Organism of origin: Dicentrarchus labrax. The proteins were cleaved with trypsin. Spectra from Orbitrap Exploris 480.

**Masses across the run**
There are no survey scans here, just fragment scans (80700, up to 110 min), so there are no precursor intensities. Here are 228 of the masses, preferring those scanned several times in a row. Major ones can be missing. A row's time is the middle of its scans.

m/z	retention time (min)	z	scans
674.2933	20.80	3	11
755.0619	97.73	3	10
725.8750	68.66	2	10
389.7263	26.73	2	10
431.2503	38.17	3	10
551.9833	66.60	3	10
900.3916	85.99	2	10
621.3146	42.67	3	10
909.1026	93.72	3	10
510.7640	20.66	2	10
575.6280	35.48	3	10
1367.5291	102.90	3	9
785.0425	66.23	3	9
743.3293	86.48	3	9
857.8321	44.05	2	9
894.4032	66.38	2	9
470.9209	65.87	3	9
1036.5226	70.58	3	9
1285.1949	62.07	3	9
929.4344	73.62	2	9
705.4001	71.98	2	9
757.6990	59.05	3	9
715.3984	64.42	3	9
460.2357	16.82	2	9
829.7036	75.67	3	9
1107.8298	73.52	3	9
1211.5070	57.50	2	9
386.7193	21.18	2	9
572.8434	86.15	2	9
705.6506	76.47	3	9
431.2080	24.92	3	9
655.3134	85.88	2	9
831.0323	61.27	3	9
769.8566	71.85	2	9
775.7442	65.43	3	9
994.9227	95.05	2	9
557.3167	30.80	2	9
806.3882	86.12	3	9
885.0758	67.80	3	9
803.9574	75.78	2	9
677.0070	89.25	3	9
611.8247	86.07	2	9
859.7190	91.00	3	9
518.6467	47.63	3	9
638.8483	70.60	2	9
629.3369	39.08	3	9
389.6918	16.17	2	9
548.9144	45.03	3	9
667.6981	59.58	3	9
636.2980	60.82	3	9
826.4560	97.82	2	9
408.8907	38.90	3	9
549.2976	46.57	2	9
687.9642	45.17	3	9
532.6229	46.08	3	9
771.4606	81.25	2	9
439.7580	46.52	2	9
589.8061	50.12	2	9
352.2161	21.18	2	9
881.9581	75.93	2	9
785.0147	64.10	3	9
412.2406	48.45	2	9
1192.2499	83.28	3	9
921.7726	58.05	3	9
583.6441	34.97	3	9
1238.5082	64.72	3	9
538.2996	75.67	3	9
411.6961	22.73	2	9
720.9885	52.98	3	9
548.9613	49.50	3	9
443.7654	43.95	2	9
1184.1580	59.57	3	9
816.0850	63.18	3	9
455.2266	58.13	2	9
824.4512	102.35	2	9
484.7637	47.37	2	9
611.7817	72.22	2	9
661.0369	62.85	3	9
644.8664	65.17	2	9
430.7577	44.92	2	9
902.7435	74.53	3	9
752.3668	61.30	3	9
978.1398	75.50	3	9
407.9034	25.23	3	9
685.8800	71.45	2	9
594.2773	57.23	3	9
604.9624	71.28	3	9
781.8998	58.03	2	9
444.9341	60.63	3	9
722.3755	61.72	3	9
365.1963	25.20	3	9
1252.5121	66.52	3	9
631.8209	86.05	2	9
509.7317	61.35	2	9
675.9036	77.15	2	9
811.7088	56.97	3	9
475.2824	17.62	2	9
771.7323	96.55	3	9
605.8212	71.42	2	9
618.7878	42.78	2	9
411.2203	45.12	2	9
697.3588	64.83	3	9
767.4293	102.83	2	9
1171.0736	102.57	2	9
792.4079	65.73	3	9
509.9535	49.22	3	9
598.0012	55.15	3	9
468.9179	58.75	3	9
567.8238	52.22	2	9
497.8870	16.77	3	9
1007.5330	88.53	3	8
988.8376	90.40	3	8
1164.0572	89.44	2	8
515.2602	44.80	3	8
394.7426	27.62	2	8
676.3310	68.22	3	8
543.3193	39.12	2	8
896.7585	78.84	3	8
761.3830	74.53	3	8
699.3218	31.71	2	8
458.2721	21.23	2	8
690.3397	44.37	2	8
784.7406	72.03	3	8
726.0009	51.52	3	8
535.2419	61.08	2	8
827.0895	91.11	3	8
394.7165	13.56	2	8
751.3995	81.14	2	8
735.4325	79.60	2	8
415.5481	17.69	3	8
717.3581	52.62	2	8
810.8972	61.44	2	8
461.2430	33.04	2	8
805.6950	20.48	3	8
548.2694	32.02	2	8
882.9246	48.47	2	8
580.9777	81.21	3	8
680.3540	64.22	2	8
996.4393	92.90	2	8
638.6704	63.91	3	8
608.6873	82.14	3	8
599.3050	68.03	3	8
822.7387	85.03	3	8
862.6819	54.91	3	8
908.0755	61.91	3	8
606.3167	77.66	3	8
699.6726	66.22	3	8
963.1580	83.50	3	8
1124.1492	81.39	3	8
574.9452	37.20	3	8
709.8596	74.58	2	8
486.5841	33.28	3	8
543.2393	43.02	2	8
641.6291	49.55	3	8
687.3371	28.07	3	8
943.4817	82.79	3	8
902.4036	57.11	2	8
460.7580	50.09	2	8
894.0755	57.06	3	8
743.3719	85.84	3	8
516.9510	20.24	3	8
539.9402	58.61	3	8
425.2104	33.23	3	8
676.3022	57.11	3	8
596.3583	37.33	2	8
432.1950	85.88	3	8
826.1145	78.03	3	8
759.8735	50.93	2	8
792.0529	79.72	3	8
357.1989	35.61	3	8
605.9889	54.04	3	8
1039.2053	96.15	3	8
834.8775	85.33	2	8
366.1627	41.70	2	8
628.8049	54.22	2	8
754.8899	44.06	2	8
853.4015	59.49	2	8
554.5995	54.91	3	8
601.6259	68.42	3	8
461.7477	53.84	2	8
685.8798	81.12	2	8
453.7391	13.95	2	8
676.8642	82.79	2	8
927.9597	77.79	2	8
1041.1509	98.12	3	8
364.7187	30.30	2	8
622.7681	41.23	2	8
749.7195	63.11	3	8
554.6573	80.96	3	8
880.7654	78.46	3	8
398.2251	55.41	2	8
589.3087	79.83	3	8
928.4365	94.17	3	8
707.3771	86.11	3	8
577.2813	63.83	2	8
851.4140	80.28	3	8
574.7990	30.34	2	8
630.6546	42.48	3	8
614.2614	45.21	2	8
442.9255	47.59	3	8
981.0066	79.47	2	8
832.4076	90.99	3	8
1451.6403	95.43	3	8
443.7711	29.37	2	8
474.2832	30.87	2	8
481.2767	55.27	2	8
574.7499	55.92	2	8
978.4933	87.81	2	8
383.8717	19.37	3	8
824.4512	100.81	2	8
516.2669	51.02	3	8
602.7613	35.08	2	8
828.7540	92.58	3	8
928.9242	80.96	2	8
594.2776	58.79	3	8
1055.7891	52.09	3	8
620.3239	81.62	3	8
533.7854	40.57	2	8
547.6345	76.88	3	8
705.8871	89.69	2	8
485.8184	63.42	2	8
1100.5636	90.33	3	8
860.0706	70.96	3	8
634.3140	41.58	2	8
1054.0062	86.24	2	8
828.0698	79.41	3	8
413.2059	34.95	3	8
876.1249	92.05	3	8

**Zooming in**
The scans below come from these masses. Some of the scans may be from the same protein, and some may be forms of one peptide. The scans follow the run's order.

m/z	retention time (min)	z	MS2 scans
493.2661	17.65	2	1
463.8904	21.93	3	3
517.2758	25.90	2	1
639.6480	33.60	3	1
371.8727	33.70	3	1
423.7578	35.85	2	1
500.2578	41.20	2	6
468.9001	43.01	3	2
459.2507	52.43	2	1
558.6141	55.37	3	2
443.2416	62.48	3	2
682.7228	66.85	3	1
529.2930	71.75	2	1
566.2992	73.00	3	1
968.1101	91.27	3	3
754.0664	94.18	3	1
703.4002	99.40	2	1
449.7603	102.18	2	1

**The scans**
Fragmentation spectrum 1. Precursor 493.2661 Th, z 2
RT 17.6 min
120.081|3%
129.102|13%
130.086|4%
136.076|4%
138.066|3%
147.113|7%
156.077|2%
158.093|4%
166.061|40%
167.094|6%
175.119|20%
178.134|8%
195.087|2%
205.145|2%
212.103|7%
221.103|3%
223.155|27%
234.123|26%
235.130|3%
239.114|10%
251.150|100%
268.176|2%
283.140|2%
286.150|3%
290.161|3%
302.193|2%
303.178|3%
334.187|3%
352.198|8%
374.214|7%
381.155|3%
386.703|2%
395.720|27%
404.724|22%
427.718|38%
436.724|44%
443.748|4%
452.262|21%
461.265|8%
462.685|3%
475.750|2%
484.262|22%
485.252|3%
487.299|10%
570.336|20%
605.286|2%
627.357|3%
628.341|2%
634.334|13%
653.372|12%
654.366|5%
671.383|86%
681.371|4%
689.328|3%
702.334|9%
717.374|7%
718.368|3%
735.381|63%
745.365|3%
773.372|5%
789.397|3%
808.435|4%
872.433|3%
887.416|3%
Top candidate: LHTM(+15.99)LAQR 0.99
Marked peaks:
120.081|3% = ?
129.102|13% = ?
130.086|4% = ?
136.076|4% = ?
138.066|3% = ?
147.113|7% = ?
156.077|2% = ?
158.093|4% = y_1-NH3
166.061|40% = ?
167.094|6% = ?
175.119|20% = y_1
178.134|8% = ?
195.087|2% = ?
205.145|2% = ?
212.103|7% = ?
221.103|3% = internal HT-H2O
223.155|27% = a_2
234.123|26% = ?
235.130|3% = ?
239.114|10% = internal HT
251.150|100% = b_2
268.176|2% = ?
283.140|2% = ?
286.150|3% = y_2-NH3
290.161|3% = ?
302.193|2% = ?
303.178|3% = y_2
334.187|3% = b_3-H2O
352.198|8% = b_3
374.214|7% = y_3
381.155|3% = ?
386.703|2% = ?
395.720|27% = ?
404.724|22% = y_7-CH4SO++
427.718|38% = y_7-H2O++
436.724|44% = y_7++
443.748|4% = ?
452.262|21% = ?
461.265|8% = p-CH4SO++
462.685|3% = ?
475.750|2% = ?
484.262|22% = p-H2O++
485.252|3% = ?
487.299|10% = y_4
570.336|20% = y_5-CH4SO
605.286|2% = ?
627.357|3% = ?
628.341|2% = ?
634.334|13% = y_5
653.372|12% = ?
654.366|5% = ?
671.383|86% = y_6-CH4SO
681.371|4% = ?
689.328|3% = ?
702.334|9% = ?
717.374|7% = y_6-H2O
718.368|3% = ?
735.381|63% = y_6
745.365|3% = ?
773.372|5% = ?
789.397|3% = ?
808.435|4% = ?
872.433|3% = y_7
887.416|3% = ?

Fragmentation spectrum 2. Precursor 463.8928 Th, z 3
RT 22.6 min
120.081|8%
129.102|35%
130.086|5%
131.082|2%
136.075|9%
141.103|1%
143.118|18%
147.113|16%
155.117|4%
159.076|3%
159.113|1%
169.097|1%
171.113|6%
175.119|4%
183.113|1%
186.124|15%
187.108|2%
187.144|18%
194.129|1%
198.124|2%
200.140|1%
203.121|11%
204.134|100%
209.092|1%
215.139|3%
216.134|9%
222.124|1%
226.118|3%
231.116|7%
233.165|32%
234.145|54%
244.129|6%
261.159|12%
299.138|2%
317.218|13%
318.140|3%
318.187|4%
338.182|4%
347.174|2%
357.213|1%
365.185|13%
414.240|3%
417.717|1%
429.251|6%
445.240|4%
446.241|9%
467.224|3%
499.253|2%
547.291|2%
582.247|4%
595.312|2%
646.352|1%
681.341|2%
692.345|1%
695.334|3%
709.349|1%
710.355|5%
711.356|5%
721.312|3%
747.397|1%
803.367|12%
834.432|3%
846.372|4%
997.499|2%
Top candidate: TGAYYSTVDKER 0.90
Marked peaks:
120.081|8% = ?
129.102|35% = ?
130.086|5% = ?
131.082|2% = a_2
136.075|9% = immonium Y
141.103|1% = ?
143.118|18% = ?
147.113|16% = ?
155.117|4% = ?
159.076|3% = b_2
159.113|1% = ?
169.097|1% = ?
171.113|6% = ?
175.119|4% = y_1
183.113|1% = ?
186.124|15% = ?
187.108|2% = ?
187.144|18% = ?
194.129|1% = ?
198.124|2% = ?
200.140|1% = ?
203.121|11% = ?
204.134|100% = ?
209.092|1% = ?
215.139|3% = ?
216.134|9% = ?
222.124|1% = ?
226.118|3% = ?
231.116|7% = ?
233.165|32% = ?
234.145|54% = ?
244.129|6% = ?
261.159|12% = ?
299.138|2% = ?
317.218|13% = ?
318.140|3% = ?
318.187|4% = ?
338.182|4% = ?
347.174|2% = ?
357.213|1% = ?
365.185|13% = ?
414.240|3% = y_3-H2O
417.717|1% = y_7++
429.251|6% = ?
445.240|4% = ?
446.241|9% = ?
467.224|3% = ?
499.253|2% = y_8++
547.291|2% = y_4
582.247|4% = ?
595.312|2% = ?
646.352|1% = y_5
681.341|2% = ?
692.345|1% = ?
695.334|3% = p++
709.349|1% = ?
710.355|5% = ?
711.356|5% = ?
721.312|3% = ?
747.397|1% = y_6
803.367|12% = ?
834.432|3% = y_7
846.372|4% = ?
997.499|2% = y_8

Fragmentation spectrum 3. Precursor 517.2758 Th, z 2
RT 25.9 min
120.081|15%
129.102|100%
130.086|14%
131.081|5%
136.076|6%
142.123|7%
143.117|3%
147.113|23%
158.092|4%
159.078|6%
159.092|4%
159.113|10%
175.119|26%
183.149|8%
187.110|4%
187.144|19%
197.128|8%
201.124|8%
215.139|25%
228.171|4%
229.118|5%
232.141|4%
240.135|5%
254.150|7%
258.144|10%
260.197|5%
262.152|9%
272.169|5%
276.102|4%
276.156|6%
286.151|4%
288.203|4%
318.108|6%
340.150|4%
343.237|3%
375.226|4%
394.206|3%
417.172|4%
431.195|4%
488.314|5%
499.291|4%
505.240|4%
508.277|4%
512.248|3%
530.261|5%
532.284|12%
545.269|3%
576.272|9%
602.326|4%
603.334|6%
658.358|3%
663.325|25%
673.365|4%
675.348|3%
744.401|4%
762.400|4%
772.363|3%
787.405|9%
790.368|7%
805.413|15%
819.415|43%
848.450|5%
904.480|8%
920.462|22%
Top candidate: ITGVMTQGAR 0.95
Marked peaks:
120.081|15% = ?
129.102|100% = ?
130.086|14% = ?
131.081|5% = ?
136.076|6% = ?
142.123|7% = ?
143.117|3% = ?
147.113|23% = ?
158.092|4% = y_1-NH3
159.078|6% = ?
159.092|4% = ?
159.113|10% = ?
175.119|26% = y_1
183.149|8% = ?
187.110|4% = ?
187.144|19% = a_2
197.128|8% = b_2-H2O
201.124|8% = ?
215.139|25% = b_2
228.171|4% = ?
229.118|5% = ?
232.141|4% = ?
240.135|5% = internal TGV-H2O
254.150|7% = b_3-H2O
258.144|10% = internal TGV
260.197|5% = ?
262.152|9% = ?
272.169|5% = ?
276.102|4% = ?
276.156|6% = ?
286.151|4% = y_3-NH3
288.203|4% = ?
318.108|6% = ?
340.150|4% = ?
343.237|3% = ?
375.226|4% = ?
394.206|3% = ?
417.172|4% = ?
431.195|4% = ?
488.314|5% = ?
499.291|4% = ?
505.240|4% = ?
508.277|4% = p-H2O++
512.248|3% = ?
530.261|5% = ?
532.284|12% = y_5
545.269|3% = ?
576.272|9% = ?
602.326|4% = ?
603.334|6% = ?
658.358|3% = ?
663.325|25% = y_6
673.365|4% = ?
675.348|3% = ?
744.401|4% = ?
762.400|4% = y_7
772.363|3% = ?
787.405|9% = ?
790.368|7% = ?
805.413|15% = ?
819.415|43% = y_8
848.450|5% = ?
904.480|8% = ?
920.462|22% = y_9

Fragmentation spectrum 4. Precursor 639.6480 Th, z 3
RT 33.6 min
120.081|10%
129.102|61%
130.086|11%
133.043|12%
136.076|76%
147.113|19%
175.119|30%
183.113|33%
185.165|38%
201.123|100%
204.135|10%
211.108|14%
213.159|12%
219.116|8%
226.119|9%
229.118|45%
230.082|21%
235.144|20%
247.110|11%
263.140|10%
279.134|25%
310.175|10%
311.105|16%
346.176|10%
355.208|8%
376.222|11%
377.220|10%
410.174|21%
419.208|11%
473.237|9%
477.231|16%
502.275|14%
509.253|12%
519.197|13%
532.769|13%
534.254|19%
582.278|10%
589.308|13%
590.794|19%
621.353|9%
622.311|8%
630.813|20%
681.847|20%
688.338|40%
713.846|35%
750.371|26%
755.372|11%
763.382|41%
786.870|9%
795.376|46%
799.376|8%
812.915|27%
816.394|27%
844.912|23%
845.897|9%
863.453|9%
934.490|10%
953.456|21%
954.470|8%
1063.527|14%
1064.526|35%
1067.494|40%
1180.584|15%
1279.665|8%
Top candidate: EVVYM(+15.99)VINHQGEQAQR 0.99
Marked peaks:
120.081|10% = ?
129.102|61% = ?
130.086|11% = ?
133.043|12% = ?
136.076|76% = immonium Y
147.113|19% = ?
175.119|30% = y_1
183.113|33% = ?
185.165|38% = internal VI-CO
201.123|100% = a_2
204.135|10% = ?
211.108|14% = b_2-H2O
213.159|12% = internal VI
219.116|8% = internal M(+15.99)V-CO
226.119|9% = ?
229.118|45% = b_2
230.082|21% = ?
235.144|20% = internal VY-CO
247.110|11% = internal M(+15.99)V
263.140|10% = internal VY
279.134|25% = ?
310.175|10% = b_3-H2O
311.105|16% = internal YM(+15.99)
346.176|10% = ?
355.208|8% = ?
376.222|11% = ?
377.220|10% = ?
410.174|21% = internal VYM(+15.99)
419.208|11% = ?
473.237|9% = b_4-H2O
477.231|16% = y_8++
502.275|14% = y_4
509.253|12% = ?
519.197|13% = ?
532.769|13% = ?
534.254|19% = y_9++
582.278|10% = y_10-NH3++
589.308|13% = ?
590.794|19% = y_10++
621.353|9% = ?
622.311|8% = ?
630.813|20% = ?
681.847|20% = y_12-CH4SO++
688.338|40% = y_6
713.846|35% = y_12++
750.371|26% = ?
755.372|11% = ?
763.382|41% = y_13-CH4SO++
786.870|9% = y_13-NH3++
795.376|46% = y_13++
799.376|8% = y_7-NH3
812.915|27% = y_14-CH4SO++
816.394|27% = y_7
844.912|23% = y_14++
845.897|9% = ?
863.453|9% = ?
934.490|10% = ?
953.456|21% = y_8
954.470|8% = ?
1063.527|14% = ?
1064.526|35% = ?
1067.494|40% = y_9
1180.584|15% = y_10
1279.665|8% = ?

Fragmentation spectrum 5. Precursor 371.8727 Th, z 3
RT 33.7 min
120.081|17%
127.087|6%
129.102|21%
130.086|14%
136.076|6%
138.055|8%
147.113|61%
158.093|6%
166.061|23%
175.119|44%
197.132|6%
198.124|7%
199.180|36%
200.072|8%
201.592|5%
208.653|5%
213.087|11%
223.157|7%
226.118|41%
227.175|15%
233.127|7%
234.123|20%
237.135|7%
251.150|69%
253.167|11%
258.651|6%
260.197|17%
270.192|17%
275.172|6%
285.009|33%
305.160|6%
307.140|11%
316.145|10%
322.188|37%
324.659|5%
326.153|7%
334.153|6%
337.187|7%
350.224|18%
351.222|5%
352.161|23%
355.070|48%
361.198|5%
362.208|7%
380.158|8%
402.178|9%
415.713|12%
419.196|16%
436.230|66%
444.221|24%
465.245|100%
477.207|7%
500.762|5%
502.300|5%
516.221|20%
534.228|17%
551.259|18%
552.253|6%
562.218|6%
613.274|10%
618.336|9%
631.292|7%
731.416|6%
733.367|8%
Top candidate: LLGPDKEWR 0.90
Marked peaks:
120.081|17% = ?
127.087|6% = ?
129.102|21% = ?
130.086|14% = ?
136.076|6% = ?
138.055|8% = ?
147.113|61% = ?
158.093|6% = y_1-NH3
166.061|23% = ?
175.119|44% = y_1
197.132|6% = ?
198.124|7% = ?
199.180|36% = a_2
200.072|8% = ?
201.592|5% = ?
208.653|5% = ?
213.087|11% = ?
223.157|7% = ?
226.118|41% = ?
227.175|15% = b_2
233.127|7% = ?
234.123|20% = ?
237.135|7% = ?
251.150|69% = ?
253.167|11% = ?
258.651|6% = ?
260.197|17% = ?
270.192|17% = ?
275.172|6% = ?
285.009|33% = ?
305.160|6% = ?
307.140|11% = ?
316.145|10% = ?
322.188|37% = ?
324.659|5% = ?
326.153|7% = ?
334.153|6% = ?
337.187|7% = ?
350.224|18% = ?
351.222|5% = ?
352.161|23% = ?
355.070|48% = ?
361.198|5% = y_2
362.208|7% = ?
380.158|8% = ?
402.178|9% = ?
415.713|12% = y_6++
419.196|16% = ?
436.230|66% = ?
444.221|24% = y_7++
465.245|100% = ?
477.207|7% = ?
500.762|5% = y_8++
502.300|5% = ?
516.221|20% = ?
534.228|17% = ?
551.259|18% = ?
552.253|6% = ?
562.218|6% = ?
613.274|10% = ?
618.336|9% = y_4
631.292|7% = ?
731.416|6% = ?
733.367|8% = y_5

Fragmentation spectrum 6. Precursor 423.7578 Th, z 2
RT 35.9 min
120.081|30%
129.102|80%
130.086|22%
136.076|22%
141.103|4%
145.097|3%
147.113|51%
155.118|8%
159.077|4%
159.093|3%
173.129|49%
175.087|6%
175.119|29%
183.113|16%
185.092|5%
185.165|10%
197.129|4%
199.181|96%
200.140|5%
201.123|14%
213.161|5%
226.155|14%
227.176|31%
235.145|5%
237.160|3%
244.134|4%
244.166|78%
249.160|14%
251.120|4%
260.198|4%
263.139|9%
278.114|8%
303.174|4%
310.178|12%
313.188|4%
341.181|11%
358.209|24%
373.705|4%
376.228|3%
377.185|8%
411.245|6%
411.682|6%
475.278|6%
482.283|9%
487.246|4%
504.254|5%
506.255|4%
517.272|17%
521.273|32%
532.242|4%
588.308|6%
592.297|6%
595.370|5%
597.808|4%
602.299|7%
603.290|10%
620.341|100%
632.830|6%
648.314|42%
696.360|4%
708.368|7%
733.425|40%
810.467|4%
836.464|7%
Top candidate: LLVYNPK 0.98
Marked peaks:
120.081|30% = ?
129.102|80% = y_1-H2O
130.086|22% = y_1-NH3
136.076|22% = immonium Y
141.103|4% = ?
145.097|3% = ?
147.113|51% = y_1
155.118|8% = ?
159.077|4% = ?
159.093|3% = ?
173.129|49% = ?
175.087|6% = ?
175.119|29% = ?
183.113|16% = ?
185.092|5% = ?
185.165|10% = internal LV-CO
197.129|4% = ?
199.181|96% = a_2
200.140|5% = ?
201.123|14% = ?
213.161|5% = internal LV
226.155|14% = y_2-H2O
227.176|31% = b_2
235.145|5% = internal VY-CO
237.160|3% = ?
244.134|4% = ?
244.166|78% = y_2
249.160|14% = ?
251.120|4% = ?
260.198|4% = ?
263.139|9% = internal VY
278.114|8% = internal YN
303.174|4% = ?
310.178|12% = ?
313.188|4% = ?
341.181|11% = y_3-NH3
358.209|24% = y_3
373.705|4% = ?
376.228|3% = ?
377.185|8% = ?
411.245|6% = ?
411.682|6% = ?
475.278|6% = ?
482.283|9% = ?
487.246|4% = ?
504.254|5% = ?
506.255|4% = ?
517.272|17% = ?
521.273|32% = y_4
532.242|4% = ?
588.308|6% = ?
592.297|6% = ?
595.370|5% = ?
597.808|4% = ?
602.299|7% = ?
603.290|10% = ?
620.341|100% = y_5
632.830|6% = ?
648.314|42% = ?
696.360|4% = ?
708.368|7% = ?
733.425|40% = y_6
810.467|4% = ?
836.464|7% = ?

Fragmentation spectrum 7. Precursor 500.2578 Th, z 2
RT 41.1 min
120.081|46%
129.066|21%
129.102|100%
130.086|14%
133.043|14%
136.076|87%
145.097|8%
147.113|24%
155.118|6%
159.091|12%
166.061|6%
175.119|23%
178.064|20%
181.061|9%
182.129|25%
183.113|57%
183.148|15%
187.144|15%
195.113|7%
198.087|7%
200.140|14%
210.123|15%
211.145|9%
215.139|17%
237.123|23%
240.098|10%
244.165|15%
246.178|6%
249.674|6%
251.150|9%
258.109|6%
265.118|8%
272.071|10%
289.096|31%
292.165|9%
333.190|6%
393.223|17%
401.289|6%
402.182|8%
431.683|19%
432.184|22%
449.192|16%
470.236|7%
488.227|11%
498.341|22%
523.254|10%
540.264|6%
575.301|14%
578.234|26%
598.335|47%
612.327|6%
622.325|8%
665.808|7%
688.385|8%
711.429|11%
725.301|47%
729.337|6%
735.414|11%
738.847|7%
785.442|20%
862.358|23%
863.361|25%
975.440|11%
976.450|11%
Top candidate: C(+57.02)QLPPAWK 0.95
Marked peaks:
120.081|46% = ?
129.066|21% = ?
129.102|100% = y_1-H2O
130.086|14% = y_1-NH3
133.043|14% = a_1
136.076|87% = ?
145.097|8% = ?
147.113|24% = y_1
155.118|6% = ?
159.091|12% = immonium W
166.061|6% = ?
175.119|23% = ?
178.064|20% = ?
181.061|9% = ?
182.129|25% = ?
183.113|57% = ?
183.148|15% = ?
187.144|15% = ?
195.113|7% = ?
198.087|7% = ?
200.140|14% = ?
210.123|15% = ?
211.145|9% = ?
215.139|17% = ?
237.123|23% = ?
240.098|10% = ?
244.165|15% = ?
246.178|6% = ?
249.674|6% = ?
251.150|9% = ?
258.109|6% = ?
265.118|8% = ?
272.071|10% = b_2-NH3
289.096|31% = b_2
292.165|9% = ?
333.190|6% = y_2
393.223|17% = ?
401.289|6% = ?
402.182|8% = b_3
431.683|19% = ?
432.184|22% = ?
449.192|16% = ?
470.236|7% = ?
488.227|11% = ?
498.341|22% = ?
523.254|10% = ?
540.264|6% = ?
575.301|14% = ?
578.234|26% = ?
598.335|47% = y_5
612.327|6% = ?
622.325|8% = ?
665.808|7% = ?
688.385|8% = ?
711.429|11% = y_6
725.301|47% = ?
729.337|6% = ?
735.414|11% = ?
738.847|7% = ?
785.442|20% = ?
862.358|23% = ?
863.361|25% = ?
975.440|11% = ?
976.450|11% = ?

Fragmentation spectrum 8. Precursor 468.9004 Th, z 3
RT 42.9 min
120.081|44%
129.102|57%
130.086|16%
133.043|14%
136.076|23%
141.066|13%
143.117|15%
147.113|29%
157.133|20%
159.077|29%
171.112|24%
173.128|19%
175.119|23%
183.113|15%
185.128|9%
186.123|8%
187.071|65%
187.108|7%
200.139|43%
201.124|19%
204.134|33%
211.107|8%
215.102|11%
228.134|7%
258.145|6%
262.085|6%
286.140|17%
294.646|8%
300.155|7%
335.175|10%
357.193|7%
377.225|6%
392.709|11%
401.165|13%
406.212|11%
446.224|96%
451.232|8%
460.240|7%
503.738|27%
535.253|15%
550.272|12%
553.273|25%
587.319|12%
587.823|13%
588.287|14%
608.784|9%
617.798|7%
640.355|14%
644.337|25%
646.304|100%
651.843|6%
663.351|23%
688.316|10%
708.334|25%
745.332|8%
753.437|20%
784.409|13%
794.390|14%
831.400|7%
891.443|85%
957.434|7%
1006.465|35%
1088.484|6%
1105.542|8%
Top candidate: IGEVDPMKEAMGK 0.99
Marked peaks:
120.081|44% = ?
129.102|57% = y_1-H2O
130.086|16% = y_1-NH3
133.043|14% = ?
136.076|23% = ?
141.066|13% = ?
143.117|15% = a_2
147.113|29% = y_1
157.133|20% = ?
159.077|29% = internal GE-CO
171.112|24% = b_2
173.128|19% = ?
175.119|23% = ?
183.113|15% = ?
185.128|9% = ?
186.123|8% = y_2-H2O
187.071|65% = internal GE
187.108|7% = y_2-NH3
200.139|43% = ?
201.124|19% = ?
204.134|33% = y_2
211.107|8% = ?
215.102|11% = internal VD
228.134|7% = ?
258.145|6% = internal KE
262.085|6% = ?
286.140|17% = internal GEV
294.646|8% = ?
300.155|7% = b_3
335.175|10% = y_3
357.193|7% = internal PMK
377.225|6% = ?
392.709|11% = ?
401.165|13% = internal GEVD
406.212|11% = y_4
446.224|96% = y_8++
451.232|8% = ?
460.240|7% = ?
503.738|27% = y_9++
535.253|15% = y_5
550.272|12% = ?
553.273|25% = y_10++
587.319|12% = ?
587.823|13% = ?
588.287|14% = ?
608.784|9% = y_11-H2O++
617.798|7% = y_11++
640.355|14% = ?
644.337|25% = ?
646.304|100% = y_12++
651.843|6% = ?
663.351|23% = y_6
688.316|10% = internal PMKEAM
708.334|25% = ?
745.332|8% = ?
753.437|20% = ?
784.409|13% = ?
794.390|14% = y_7
831.400|7% = ?
891.443|85% = y_8
957.434|7% = ?
1006.465|35% = y_9
1088.484|6% = ?
1105.542|8% = y_10

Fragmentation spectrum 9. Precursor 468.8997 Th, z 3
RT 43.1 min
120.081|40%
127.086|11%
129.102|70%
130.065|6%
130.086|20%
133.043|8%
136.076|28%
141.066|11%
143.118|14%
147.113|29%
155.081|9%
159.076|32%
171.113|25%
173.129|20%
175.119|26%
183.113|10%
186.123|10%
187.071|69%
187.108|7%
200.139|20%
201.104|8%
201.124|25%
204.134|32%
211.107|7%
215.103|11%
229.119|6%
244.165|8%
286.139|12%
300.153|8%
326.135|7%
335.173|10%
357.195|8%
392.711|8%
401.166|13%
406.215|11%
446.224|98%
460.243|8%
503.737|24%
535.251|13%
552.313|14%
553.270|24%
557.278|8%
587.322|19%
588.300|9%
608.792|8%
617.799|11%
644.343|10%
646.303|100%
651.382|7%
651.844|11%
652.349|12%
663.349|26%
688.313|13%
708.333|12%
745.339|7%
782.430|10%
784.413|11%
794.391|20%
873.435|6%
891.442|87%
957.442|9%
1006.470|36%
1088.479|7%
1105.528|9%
The same precursor as scan 8 and at about the same time. Recurring here: that scan's y_8, y_8++, y_9, y_9++, y_10, y_10++, y_11++ and y_12++.
Top candidate: IGEVDPMKEAMGK 0.99
Marked peaks:
120.081|40% = ?
127.086|11% = ?
129.102|70% = y_1-H2O
130.065|6% = ?
130.086|20% = y_1-NH3
133.043|8% = ?
136.076|28% = ?
141.066|11% = ?
143.118|14% = a_2
147.113|29% = y_1
155.081|9% = ?
159.076|32% = internal GE-CO
171.113|25% = b_2
173.129|20% = ?
175.119|26% = ?
183.113|10% = ?
186.123|10% = y_2-H2O
187.071|69% = internal GE
187.108|7% = y_2-NH3
200.139|20% = ?
201.104|8% = ?
201.124|25% = internal EV-CO
204.134|32% = y_2
211.107|7% = internal EV-H2O
215.103|11% = internal VD
229.119|6% = internal EV
244.165|8% = ?
286.139|12% = internal GEV
300.153|8% = b_3
326.135|7% = ?
335.173|10% = y_3
357.195|8% = internal PMK
392.711|8% = ?
401.166|13% = internal GEVD
406.215|11% = y_4
446.224|98% = y_8++
460.243|8% = ?
503.737|24% = y_9++
535.251|13% = y_5
552.313|14% = ?
553.270|24% = y_10++
557.278|8% = internal PMKEA
587.322|19% = ?
588.300|9% = ?
608.792|8% = y_11-H2O++
617.799|11% = y_11++
644.343|10% = ?
646.303|100% = y_12++
651.382|7% = ?
651.844|11% = ?
652.349|12% = ?
663.349|26% = y_6
688.313|13% = internal PMKEAM
708.333|12% = ?
745.339|7% = ?
782.430|10% = ?
784.413|11% = ?
794.391|20% = y_7
873.435|6% = y_8-H2O
891.442|87% = y_8
957.442|9% = ?
1006.470|36% = y_9
1088.479|7% = ?
1105.528|9% = y_10

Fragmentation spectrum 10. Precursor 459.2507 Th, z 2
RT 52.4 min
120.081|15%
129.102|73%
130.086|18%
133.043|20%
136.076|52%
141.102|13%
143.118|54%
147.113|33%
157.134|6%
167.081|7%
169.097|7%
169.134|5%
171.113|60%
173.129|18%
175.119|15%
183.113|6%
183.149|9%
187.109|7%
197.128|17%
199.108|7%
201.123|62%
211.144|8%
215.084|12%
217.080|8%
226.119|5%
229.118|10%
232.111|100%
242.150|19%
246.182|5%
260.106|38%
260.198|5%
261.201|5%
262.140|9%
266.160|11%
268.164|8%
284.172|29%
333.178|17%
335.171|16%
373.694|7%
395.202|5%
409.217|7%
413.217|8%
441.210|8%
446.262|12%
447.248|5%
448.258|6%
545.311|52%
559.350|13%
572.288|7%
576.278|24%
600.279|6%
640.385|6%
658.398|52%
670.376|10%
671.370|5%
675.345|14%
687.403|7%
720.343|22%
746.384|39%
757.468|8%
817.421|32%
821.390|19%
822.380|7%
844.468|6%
Top candidate: C(+57.02)VLPLGMK 0.99
Marked peaks:
120.081|15% = ?
129.102|73% = y_1-H2O
130.086|18% = y_1-NH3
133.043|20% = a_1
136.076|52% = ?
141.102|13% = ?
143.118|54% = ?
147.113|33% = y_1
157.134|6% = ?
167.081|7% = ?
169.097|7% = ?
169.134|5% = ?
171.113|60% = ?
173.129|18% = ?
175.119|15% = ?
183.113|6% = ?
183.149|9% = ?
187.109|7% = ?
197.128|17% = ?
199.108|7% = ?
201.123|62% = ?
211.144|8% = ?
215.084|12% = ?
217.080|8% = ?
226.119|5% = ?
229.118|10% = ?
232.111|100% = a_2
242.150|19% = ?
246.182|5% = ?
260.106|38% = b_2
260.198|5% = ?
261.201|5% = ?
262.140|9% = ?
266.160|11% = ?
268.164|8% = internal PLG
284.172|29% = ?
333.178|17% = ?
335.171|16% = y_3
373.694|7% = ?
395.202|5% = ?
409.217|7% = ?
413.217|8% = ?
441.210|8% = ?
446.262|12% = ?
447.248|5% = ?
448.258|6% = y_4
545.311|52% = y_5
559.350|13% = ?
572.288|7% = ?
576.278|24% = ?
600.279|6% = ?
640.385|6% = ?
658.398|52% = y_6
670.376|10% = ?
671.370|5% = ?
675.345|14% = ?
687.403|7% = ?
720.343|22% = ?
746.384|39% = ?
757.468|8% = y_7
817.421|32% = ?
821.390|19% = ?
822.380|7% = ?
844.468|6% = ?

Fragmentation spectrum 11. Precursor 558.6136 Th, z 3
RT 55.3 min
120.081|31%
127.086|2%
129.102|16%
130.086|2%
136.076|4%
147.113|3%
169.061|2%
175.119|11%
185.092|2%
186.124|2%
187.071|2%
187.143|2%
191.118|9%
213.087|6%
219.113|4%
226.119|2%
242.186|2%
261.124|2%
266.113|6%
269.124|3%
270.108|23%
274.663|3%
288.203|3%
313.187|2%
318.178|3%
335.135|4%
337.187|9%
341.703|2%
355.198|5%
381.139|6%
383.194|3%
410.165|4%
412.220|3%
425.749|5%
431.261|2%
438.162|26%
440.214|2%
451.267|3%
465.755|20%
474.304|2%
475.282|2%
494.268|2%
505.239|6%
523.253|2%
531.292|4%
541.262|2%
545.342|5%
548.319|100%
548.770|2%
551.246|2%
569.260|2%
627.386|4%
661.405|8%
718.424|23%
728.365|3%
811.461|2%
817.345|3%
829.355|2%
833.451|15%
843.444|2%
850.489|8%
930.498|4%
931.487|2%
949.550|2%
Top candidate: no peptide assigned

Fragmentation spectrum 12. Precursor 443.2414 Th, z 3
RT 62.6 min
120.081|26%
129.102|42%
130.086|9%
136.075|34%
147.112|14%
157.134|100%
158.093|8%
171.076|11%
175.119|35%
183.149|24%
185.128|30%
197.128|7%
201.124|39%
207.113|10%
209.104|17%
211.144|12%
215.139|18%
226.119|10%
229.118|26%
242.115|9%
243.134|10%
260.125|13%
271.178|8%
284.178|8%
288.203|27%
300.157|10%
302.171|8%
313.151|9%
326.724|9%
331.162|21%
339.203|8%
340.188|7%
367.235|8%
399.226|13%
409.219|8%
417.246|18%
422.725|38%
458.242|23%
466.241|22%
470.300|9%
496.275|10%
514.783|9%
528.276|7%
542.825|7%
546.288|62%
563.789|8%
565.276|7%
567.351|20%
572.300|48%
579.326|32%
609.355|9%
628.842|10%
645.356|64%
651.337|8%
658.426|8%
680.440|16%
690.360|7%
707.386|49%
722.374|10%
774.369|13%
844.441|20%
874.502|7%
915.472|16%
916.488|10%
Top candidate: ALDIAHQLGFSR 0.99
Marked peaks:
120.081|26% = immonium F
129.102|42% = ?
130.086|9% = ?
136.075|34% = ?
147.112|14% = ?
157.134|100% = a_2
158.093|8% = y_1-NH3
171.076|11% = ?
175.119|35% = y_1
183.149|24% = ?
185.128|30% = b_2
197.128|7% = ?
201.124|39% = internal LD-CO
207.113|10% = ?
209.104|17% = internal AH
211.144|12% = ?
215.139|18% = ?
226.119|10% = ?
229.118|26% = internal LD
242.115|9% = ?
243.134|10% = ?
260.125|13% = ?
271.178|8% = ?
284.178|8% = ?
288.203|27% = ?
300.157|10% = b_3
302.171|8% = b_6-H2O++
313.151|9% = ?
326.724|9% = ?
331.162|21% = ?
339.203|8% = ?
340.188|7% = ?
367.235|8% = ?
399.226|13% = ?
409.219|8% = y_3
417.246|18% = ?
422.725|38% = y_7++
458.242|23% = y_8++
466.241|22% = y_4
470.300|9% = ?
496.275|10% = ?
514.783|9% = y_9++
528.276|7% = ?
542.825|7% = ?
546.288|62% = ?
563.789|8% = y_10-NH3++
565.276|7% = ?
567.351|20% = ?
572.300|48% = y_10++
579.326|32% = y_5
609.355|9% = ?
628.842|10% = y_11++
645.356|64% = ?
651.337|8% = ?
658.426|8% = ?
680.440|16% = ?
690.360|7% = y_6-NH3
707.386|49% = y_6
722.374|10% = ?
774.369|13% = ?
844.441|20% = y_7
874.502|7% = ?
915.472|16% = y_8
916.488|10% = ?
Apparently also in the isolation window: VKLEPIVEELR [z=3] - 288.203 y_2 | 417.246 y_3 | 470.300 b_4 | 546.288 y_4 | 567.351 b_5 | 645.356 y_5

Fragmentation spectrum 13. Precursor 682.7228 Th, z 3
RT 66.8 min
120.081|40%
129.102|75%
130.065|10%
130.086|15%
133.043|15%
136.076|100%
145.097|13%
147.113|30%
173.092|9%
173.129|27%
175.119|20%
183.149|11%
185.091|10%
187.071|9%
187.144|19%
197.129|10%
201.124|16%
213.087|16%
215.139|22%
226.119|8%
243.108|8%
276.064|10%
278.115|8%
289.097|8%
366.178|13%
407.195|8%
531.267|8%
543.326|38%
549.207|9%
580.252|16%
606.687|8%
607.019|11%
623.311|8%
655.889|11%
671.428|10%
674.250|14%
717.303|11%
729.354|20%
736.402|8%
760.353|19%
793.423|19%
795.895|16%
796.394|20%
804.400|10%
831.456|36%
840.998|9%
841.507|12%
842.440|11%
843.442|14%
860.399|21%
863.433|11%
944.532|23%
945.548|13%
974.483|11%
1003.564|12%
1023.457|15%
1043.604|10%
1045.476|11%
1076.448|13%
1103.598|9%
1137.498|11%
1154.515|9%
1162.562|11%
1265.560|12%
Top candidate: DLHSGLIGPLVIC(+57.02)KPGTLR 0.99
Marked peaks:
120.081|40% = ?
129.102|75% = ?
130.065|10% = ?
130.086|15% = ?
133.043|15% = immonium C(cam)
136.076|100% = ?
145.097|13% = ?
147.113|30% = ?
173.092|9% = ?
173.129|27% = ?
175.119|20% = y_1
183.149|11% = ?
185.091|10% = ?
187.071|9% = ?
187.144|19% = ?
197.129|10% = ?
201.124|16% = a_2
213.087|16% = ?
215.139|22% = ?
226.119|8% = ?
243.108|8% = ?
276.064|10% = ?
278.115|8% = ?
289.097|8% = ?
366.178|13% = b_3
407.195|8% = ?
531.267|8% = ?
543.326|38% = y_5
549.207|9% = ?
580.252|16% = ?
606.687|8% = y_17+++
607.019|11% = y_17+++ isotope
623.311|8% = b_6
655.889|11% = y_12++
671.428|10% = y_6
674.250|14% = ?
717.303|11% = ?
729.354|20% = ?
736.402|8% = b_7
760.353|19% = ?
793.423|19% = b_8
795.895|16% = ?
796.394|20% = ?
804.400|10% = ?
831.456|36% = y_7
840.998|9% = y_16++
841.507|12% = ?
842.440|11% = ?
843.442|14% = ?
860.399|21% = ?
863.433|11% = ?
944.532|23% = y_8
945.548|13% = ?
974.483|11% = ?
1003.564|12% = b_10
1023.457|15% = ?
1043.604|10% = y_9
1045.476|11% = ?
1076.448|13% = ?
1103.598|9% = ?
1137.498|11% = ?
1154.515|9% = ?
1162.562|11% = ?
1265.560|12% = ?

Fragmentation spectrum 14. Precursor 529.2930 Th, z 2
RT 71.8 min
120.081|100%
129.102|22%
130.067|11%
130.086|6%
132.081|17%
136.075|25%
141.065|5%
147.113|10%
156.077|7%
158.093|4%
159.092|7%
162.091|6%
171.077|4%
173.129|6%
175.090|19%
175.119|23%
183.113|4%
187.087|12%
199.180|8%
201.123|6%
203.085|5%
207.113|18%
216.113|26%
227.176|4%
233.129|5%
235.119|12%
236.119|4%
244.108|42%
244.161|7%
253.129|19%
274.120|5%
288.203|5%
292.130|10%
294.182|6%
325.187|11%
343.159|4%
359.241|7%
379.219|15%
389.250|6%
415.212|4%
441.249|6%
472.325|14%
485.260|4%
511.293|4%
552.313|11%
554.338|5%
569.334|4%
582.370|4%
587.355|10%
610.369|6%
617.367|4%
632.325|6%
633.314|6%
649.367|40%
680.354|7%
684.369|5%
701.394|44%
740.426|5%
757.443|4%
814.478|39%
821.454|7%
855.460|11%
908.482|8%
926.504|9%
Top candidate: GWINDIALR 0.99
Marked peaks:
120.081|100% = ?
129.102|22% = ?
130.067|11% = ?
130.086|6% = ?
132.081|17% = ?
136.075|25% = ?
141.065|5% = ?
147.113|10% = ?
156.077|7% = ?
158.093|4% = y_1-NH3
159.092|7% = immonium W
162.091|6% = ?
171.077|4% = ?
173.129|6% = ?
175.090|19% = ?
175.119|23% = y_1
183.113|4% = ?
187.087|12% = ?
199.180|8% = ?
201.123|6% = ?
203.085|5% = ?
207.113|18% = ?
216.113|26% = a_2
227.176|4% = ?
233.129|5% = ?
235.119|12% = ?
236.119|4% = ?
244.108|42% = b_2
244.161|7% = ?
253.129|19% = ?
274.120|5% = ?
288.203|5% = y_2
292.130|10% = ?
294.182|6% = y_5++
325.187|11% = ?
343.159|4% = internal IND
359.241|7% = y_3
379.219|15% = ?
389.250|6% = ?
415.212|4% = ?
441.249|6% = ?
472.325|14% = y_4
485.260|4% = ?
511.293|4% = ?
552.313|11% = ?
554.338|5% = ?
569.334|4% = ?
582.370|4% = ?
587.355|10% = y_5
610.369|6% = ?
617.367|4% = ?
632.325|6% = ?
633.314|6% = ?
649.367|40% = ?
680.354|7% = ?
684.369|5% = y_6-NH3
701.394|44% = y_6
740.426|5% = ?
757.443|4% = ?
814.478|39% = y_7
821.454|7% = ?
855.460|11% = ?
908.482|8% = ?
926.504|9% = ?

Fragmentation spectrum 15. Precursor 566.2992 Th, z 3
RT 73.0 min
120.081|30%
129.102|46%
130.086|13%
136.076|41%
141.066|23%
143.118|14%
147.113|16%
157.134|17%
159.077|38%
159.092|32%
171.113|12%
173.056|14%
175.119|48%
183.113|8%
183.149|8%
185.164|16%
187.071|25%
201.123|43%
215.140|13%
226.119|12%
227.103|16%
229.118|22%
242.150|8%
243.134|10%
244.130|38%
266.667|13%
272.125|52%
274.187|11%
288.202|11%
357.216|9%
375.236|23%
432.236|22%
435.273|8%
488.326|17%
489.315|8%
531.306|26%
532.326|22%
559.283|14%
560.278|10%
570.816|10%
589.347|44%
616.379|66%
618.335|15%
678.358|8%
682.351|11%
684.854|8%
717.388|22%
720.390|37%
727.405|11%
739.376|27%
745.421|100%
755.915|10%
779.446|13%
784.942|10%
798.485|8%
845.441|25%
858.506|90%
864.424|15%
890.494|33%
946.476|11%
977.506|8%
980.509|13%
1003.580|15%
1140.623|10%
Top candidate: GELQEHLGIMGPFIR 0.99
Marked peaks:
120.081|30% = immonium F
129.102|46% = ?
130.086|13% = ?
136.076|41% = ?
141.066|23% = ?
143.118|14% = ?
147.113|16% = ?
157.134|17% = ?
159.077|38% = a_2
159.092|32% = ?
171.113|12% = ?
173.056|14% = ?
175.119|48% = y_1
183.113|8% = ?
183.149|8% = ?
185.164|16% = ?
187.071|25% = b_2
201.123|43% = ?
215.140|13% = ?
226.119|12% = ?
227.103|16% = ?
229.118|22% = ?
242.150|8% = ?
243.134|10% = ?
244.130|38% = ?
266.667|13% = y_4++
272.125|52% = ?
274.187|11% = ?
288.202|11% = y_2
357.216|9% = ?
375.236|23% = ?
432.236|22% = ?
435.273|8% = y_3
488.326|17% = ?
489.315|8% = ?
531.306|26% = ?
532.326|22% = y_4
559.283|14% = ?
560.278|10% = ?
570.816|10% = y_10++
589.347|44% = y_5
616.379|66% = ?
618.335|15% = ?
678.358|8% = ?
682.351|11% = ?
684.854|8% = ?
717.388|22% = ?
720.390|37% = y_6
727.405|11% = ?
739.376|27% = ?
745.421|100% = ?
755.915|10% = y_13++
779.446|13% = ?
784.942|10% = ?
798.485|8% = ?
845.441|25% = ?
858.506|90% = ?
864.424|15% = b_8
890.494|33% = y_8
946.476|11% = ?
977.506|8% = b_9
980.509|13% = ?
1003.580|15% = y_9
1140.623|10% = ?

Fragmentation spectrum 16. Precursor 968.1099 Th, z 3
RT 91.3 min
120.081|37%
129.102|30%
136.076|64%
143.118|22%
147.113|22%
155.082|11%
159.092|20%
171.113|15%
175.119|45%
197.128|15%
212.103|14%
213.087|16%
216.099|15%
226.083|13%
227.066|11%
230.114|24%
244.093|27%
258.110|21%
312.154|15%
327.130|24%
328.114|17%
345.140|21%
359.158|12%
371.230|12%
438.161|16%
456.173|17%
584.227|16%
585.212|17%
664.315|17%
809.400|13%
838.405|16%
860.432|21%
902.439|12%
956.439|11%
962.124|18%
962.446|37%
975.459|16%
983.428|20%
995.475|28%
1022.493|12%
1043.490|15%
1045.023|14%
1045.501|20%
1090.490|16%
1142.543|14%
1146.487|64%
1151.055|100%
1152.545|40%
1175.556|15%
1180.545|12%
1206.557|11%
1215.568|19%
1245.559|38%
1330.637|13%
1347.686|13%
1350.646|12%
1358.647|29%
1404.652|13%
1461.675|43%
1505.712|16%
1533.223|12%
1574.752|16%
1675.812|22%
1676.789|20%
Top candidate: QDTQEPDVWQTLGGEKDDFFIYDR 0.99
Marked peaks:
120.081|37% = immonium F
129.102|30% = ?
136.076|64% = immonium Y
143.118|22% = internal LG-CO
147.113|22% = ?
155.082|11% = ?
159.092|20% = immonium W
171.113|15% = internal LG
175.119|45% = y_1
197.128|15% = ?
212.103|14% = internal TQ-H2O
213.087|16% = internal PD
216.099|15% = a_2
226.083|13% = b_2-H2O
227.066|11% = b_2-NH3
230.114|24% = internal TQ
244.093|27% = b_2
258.110|21% = internal QE
312.154|15% = internal PDV
327.130|24% = b_3-H2O
328.114|17% = b_3-NH3
345.140|21% = b_3
359.158|12% = internal TQE
371.230|12% = ?
438.161|16% = ?
456.173|17% = b_4-NH3
584.227|16% = b_5-H2O
585.212|17% = b_5-NH3
664.315|17% = ?
809.400|13% = ?
838.405|16% = y_14++
860.432|21% = y_6
902.439|12% = y_15++
956.439|11% = ?
962.124|18% = p-H2O+++
962.446|37% = p-NH3+++
975.459|16% = y_7
983.428|20% = ?
995.475|28% = y_16++
1022.493|12% = ?
1043.490|15% = ?
1045.023|14% = y_17++
1045.501|20% = ?
1090.490|16% = y_8
1142.543|14% = y_19-NH3++
1146.487|64% = ?
1151.055|100% = y_19++
1152.545|40% = ?
1175.556|15% = ?
1180.545|12% = ?
1206.557|11% = y_20-H2O++
1215.568|19% = y_20++
1245.559|38% = ?
1330.637|13% = ?
1347.686|13% = ?
1350.646|12% = ?
1358.647|29% = ?
1404.652|13% = y_11
1461.675|43% = y_12
1505.712|16% = ?
1533.223|12% = ?
1574.752|16% = y_13
1675.812|22% = y_14
1676.789|20% = ?

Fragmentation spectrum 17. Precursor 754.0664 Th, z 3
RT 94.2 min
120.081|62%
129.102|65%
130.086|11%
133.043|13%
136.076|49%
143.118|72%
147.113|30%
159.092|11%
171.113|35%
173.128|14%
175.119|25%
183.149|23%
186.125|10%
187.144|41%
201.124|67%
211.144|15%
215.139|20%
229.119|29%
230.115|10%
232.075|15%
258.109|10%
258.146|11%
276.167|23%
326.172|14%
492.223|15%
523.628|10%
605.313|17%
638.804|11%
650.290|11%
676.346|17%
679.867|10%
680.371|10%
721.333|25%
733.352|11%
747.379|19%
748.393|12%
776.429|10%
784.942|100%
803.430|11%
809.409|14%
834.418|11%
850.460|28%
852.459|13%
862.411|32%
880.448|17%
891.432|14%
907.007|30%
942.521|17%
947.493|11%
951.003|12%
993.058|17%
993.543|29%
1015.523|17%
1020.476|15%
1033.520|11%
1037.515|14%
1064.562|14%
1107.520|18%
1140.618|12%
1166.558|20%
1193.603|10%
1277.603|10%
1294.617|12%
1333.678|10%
Top candidate: DLASGLVGTLLIC(+57.02)KDEAIDTR 0.90
Marked peaks:
120.081|62% = ?
129.102|65% = ?
130.086|11% = ?
133.043|13% = immonium C(cam)
136.076|49% = ?
143.118|72% = ?
147.113|30% = ?
159.092|11% = ?
171.113|35% = ?
173.128|14% = ?
175.119|25% = y_1
183.149|23% = ?
186.125|10% = ?
187.144|41% = ?
201.124|67% = a_2
211.144|15% = ?
215.139|20% = ?
229.119|29% = b_2
230.115|10% = ?
232.075|15% = ?
258.109|10% = ?
258.146|11% = ?
276.167|23% = y_2
326.172|14% = ?
492.223|15% = ?
523.628|10% = ?
605.313|17% = ?
638.804|11% = ?
650.290|11% = ?
676.346|17% = ?
679.867|10% = ?
680.371|10% = ?
721.333|25% = ?
733.352|11% = ?
747.379|19% = ?
748.393|12% = p-NH3+++
776.429|10% = ?
784.942|100% = ?
803.430|11% = ?
809.409|14% = ?
834.418|11% = ?
850.460|28% = ?
852.459|13% = y_15++
862.411|32% = ?
880.448|17% = ?
891.432|14% = ?
907.007|30% = ?
942.521|17% = ?
947.493|11% = y_8
951.003|12% = ?
993.058|17% = ?
993.543|29% = ?
1015.523|17% = ?
1020.476|15% = ?
1033.520|11% = ?
1037.515|14% = ?
1064.562|14% = y_20-NH3++
1107.520|18% = y_9
1140.618|12% = ?
1166.558|20% = ?
1193.603|10% = ?
1277.603|10% = ?
1294.617|12% = ?
1333.678|10% = y_11

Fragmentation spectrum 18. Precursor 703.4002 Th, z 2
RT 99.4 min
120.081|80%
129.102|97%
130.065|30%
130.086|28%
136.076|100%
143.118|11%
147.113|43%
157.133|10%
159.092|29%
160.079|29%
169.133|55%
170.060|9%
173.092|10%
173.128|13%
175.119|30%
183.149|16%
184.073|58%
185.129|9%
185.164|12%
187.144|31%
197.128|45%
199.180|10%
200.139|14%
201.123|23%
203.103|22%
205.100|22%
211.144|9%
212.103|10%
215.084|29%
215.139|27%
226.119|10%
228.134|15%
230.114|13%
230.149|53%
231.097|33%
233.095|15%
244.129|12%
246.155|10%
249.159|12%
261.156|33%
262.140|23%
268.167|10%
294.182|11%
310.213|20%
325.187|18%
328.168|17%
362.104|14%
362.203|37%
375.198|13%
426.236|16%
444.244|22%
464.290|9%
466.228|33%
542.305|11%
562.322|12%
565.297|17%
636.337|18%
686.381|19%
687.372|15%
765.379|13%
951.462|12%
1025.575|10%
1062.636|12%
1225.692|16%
Top candidate: TEINDLLTVIFK 0.90
Marked peaks:
120.081|80% = immonium F
129.102|97% = y_1-H2O
130.065|30% = ?
130.086|28% = y_1-NH3
136.076|100% = ?
143.118|11% = ?
147.113|43% = y_1
157.133|10% = ?
159.092|29% = ?
160.079|29% = ?
169.133|55% = ?
170.060|9% = ?
173.092|10% = ?
173.128|13% = ?
175.119|30% = ?
183.149|16% = ?
184.073|58% = ?
185.129|9% = ?
185.164|12% = ?
187.144|31% = ?
197.128|45% = ?
199.180|10% = ?
200.139|14% = ?
201.123|23% = ?
203.103|22% = a_2
205.100|22% = ?
211.144|9% = ?
212.103|10% = ?
215.084|29% = ?
215.139|27% = ?
226.119|10% = ?
228.134|15% = ?
230.114|13% = ?
230.149|53% = ?
231.097|33% = b_2
233.095|15% = ?
244.129|12% = ?
246.155|10% = ?
249.159|12% = ?
261.156|33% = ?
262.140|23% = ?
268.167|10% = ?
294.182|11% = y_2
310.213|20% = ?
325.187|18% = ?
328.168|17% = ?
362.104|14% = ?
362.203|37% = ?
375.198|13% = ?
426.236|16% = ?
444.244|22% = ?
464.290|9% = ?
466.228|33% = ?
542.305|11% = ?
562.322|12% = ?
565.297|17% = ?
636.337|18% = ?
686.381|19% = ?
687.372|15% = ?
765.379|13% = ?
951.462|12% = ?
1025.575|10% = ?
1062.636|12% = y_9
1225.692|16% = ?

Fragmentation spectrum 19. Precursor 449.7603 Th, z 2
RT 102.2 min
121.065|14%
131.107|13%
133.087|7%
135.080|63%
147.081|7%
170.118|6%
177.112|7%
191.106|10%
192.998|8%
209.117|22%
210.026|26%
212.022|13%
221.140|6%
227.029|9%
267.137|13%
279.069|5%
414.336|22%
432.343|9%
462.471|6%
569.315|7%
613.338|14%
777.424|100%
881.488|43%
Top candidate: LTAYFRK 0.50
Marked peaks:
121.065|14% = ?
131.107|13% = ?
133.087|7% = ?
135.080|63% = ?
147.081|7% = ?
170.118|6% = ?
177.112|7% = ?
191.106|10% = ?
192.998|8% = ?
209.117|22% = ?
210.026|26% = ?
212.022|13% = ?
221.140|6% = ?
227.029|9% = ?
267.137|13% = ?
279.069|5% = ?
414.336|22% = ?
432.343|9% = ?
462.471|6% = ?
569.315|7% = ?
613.338|14% = y_4
777.424|100% = ?
881.488|43% = ?

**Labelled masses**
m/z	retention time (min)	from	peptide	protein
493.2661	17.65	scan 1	LHTM(+15.99)LAQR	Selenoprotein P N-terminal domain-containing protein (A0A8C4H8B8)
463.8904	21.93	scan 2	TGAYYSTVDKER	Coagulation factor VIII, procoagulant component (A0A8C4ERZ6)
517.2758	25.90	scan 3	ITGVMTQGAR	Coagulation factor VIII, procoagulant component (A0A8C4ERZ6)
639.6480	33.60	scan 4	EVVYM(+15.99)VINHQGEQAQR	Selenoprotein P N-terminal domain-containing protein (A0A8C4H8B8)
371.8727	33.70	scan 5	LLGPDKEWR	Coagulation factor VIII, procoagulant component (A0A8C4ERZ6)
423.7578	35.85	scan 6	LLVYNPK	Coagulation factor VIII, procoagulant component (A0A8C4ERZ6)
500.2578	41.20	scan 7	C(+57.02)QLPPAWK	Selenoprotein P N-terminal domain-containing protein (A0A8C4H8B8)
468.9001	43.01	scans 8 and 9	IGEVDPMKEAMGK	Selenoprotein P N-terminal domain-containing protein (A0A8C4H8B8)
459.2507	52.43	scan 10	C(+57.02)VLPLGMK	Coagulation factor VIII, procoagulant component (A0A8C4ERZ6)
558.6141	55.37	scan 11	unassigned	-
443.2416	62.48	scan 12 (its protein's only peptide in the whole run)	ALDIAHQLGFSR	si:ch211-161h7.8 (rests on one peptide)
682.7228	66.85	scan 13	DLHSGLIGPLVIC(+57.02)KPGTLR	Coagulation factor VIII, procoagulant component (A0A8C4ERZ6)
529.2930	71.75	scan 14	GWINDIALR	Coagulation factor VIII, procoagulant component (A0A8C4ERZ6)
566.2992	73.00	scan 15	GELQEHLGIMGPFIR	Coagulation factor VIII, procoagulant component (A0A8C4ERZ6)
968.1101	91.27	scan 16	QDTQEPDVWQTLGGEKDDFFIYDR	Selenoprotein P N-terminal domain-containing protein (A0A8C4H8B8)
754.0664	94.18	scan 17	DLASGLVGTLLIC(+57.02)KDEAIDTR	Coagulation factor VIII, procoagulant component (A0A8C4ERZ6)
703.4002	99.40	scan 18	TEINDLLTVIFK	Coagulation factor VIII, procoagulant component (A0A8C4ERZ6)
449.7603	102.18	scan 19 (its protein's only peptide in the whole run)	LTAYFRK (uncertain)	wu:fb13g09, if the peptide is right (rests on one peptide)

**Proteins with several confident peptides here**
- Scans 1, 4, 7, 8, 9 and 16: 5 peptides of Selenoprotein P N-terminal domain-containing protein (A0A8C4H8B8). These scans cover residues 28-48, 81-104 and 114-137 of its 190 residues.
- Scans 2, 3, 5, 6, 10, 13, 14, 15, 17 and 18: 10 peptides of Coagulation factor VIII, procoagulant component (A0A8C4ERZ6). These scans cover residues 279-299, 302-310, 761-787, 854-884, 1034-1048, 1260-1269 and 1334-1342 of its 1354 residues.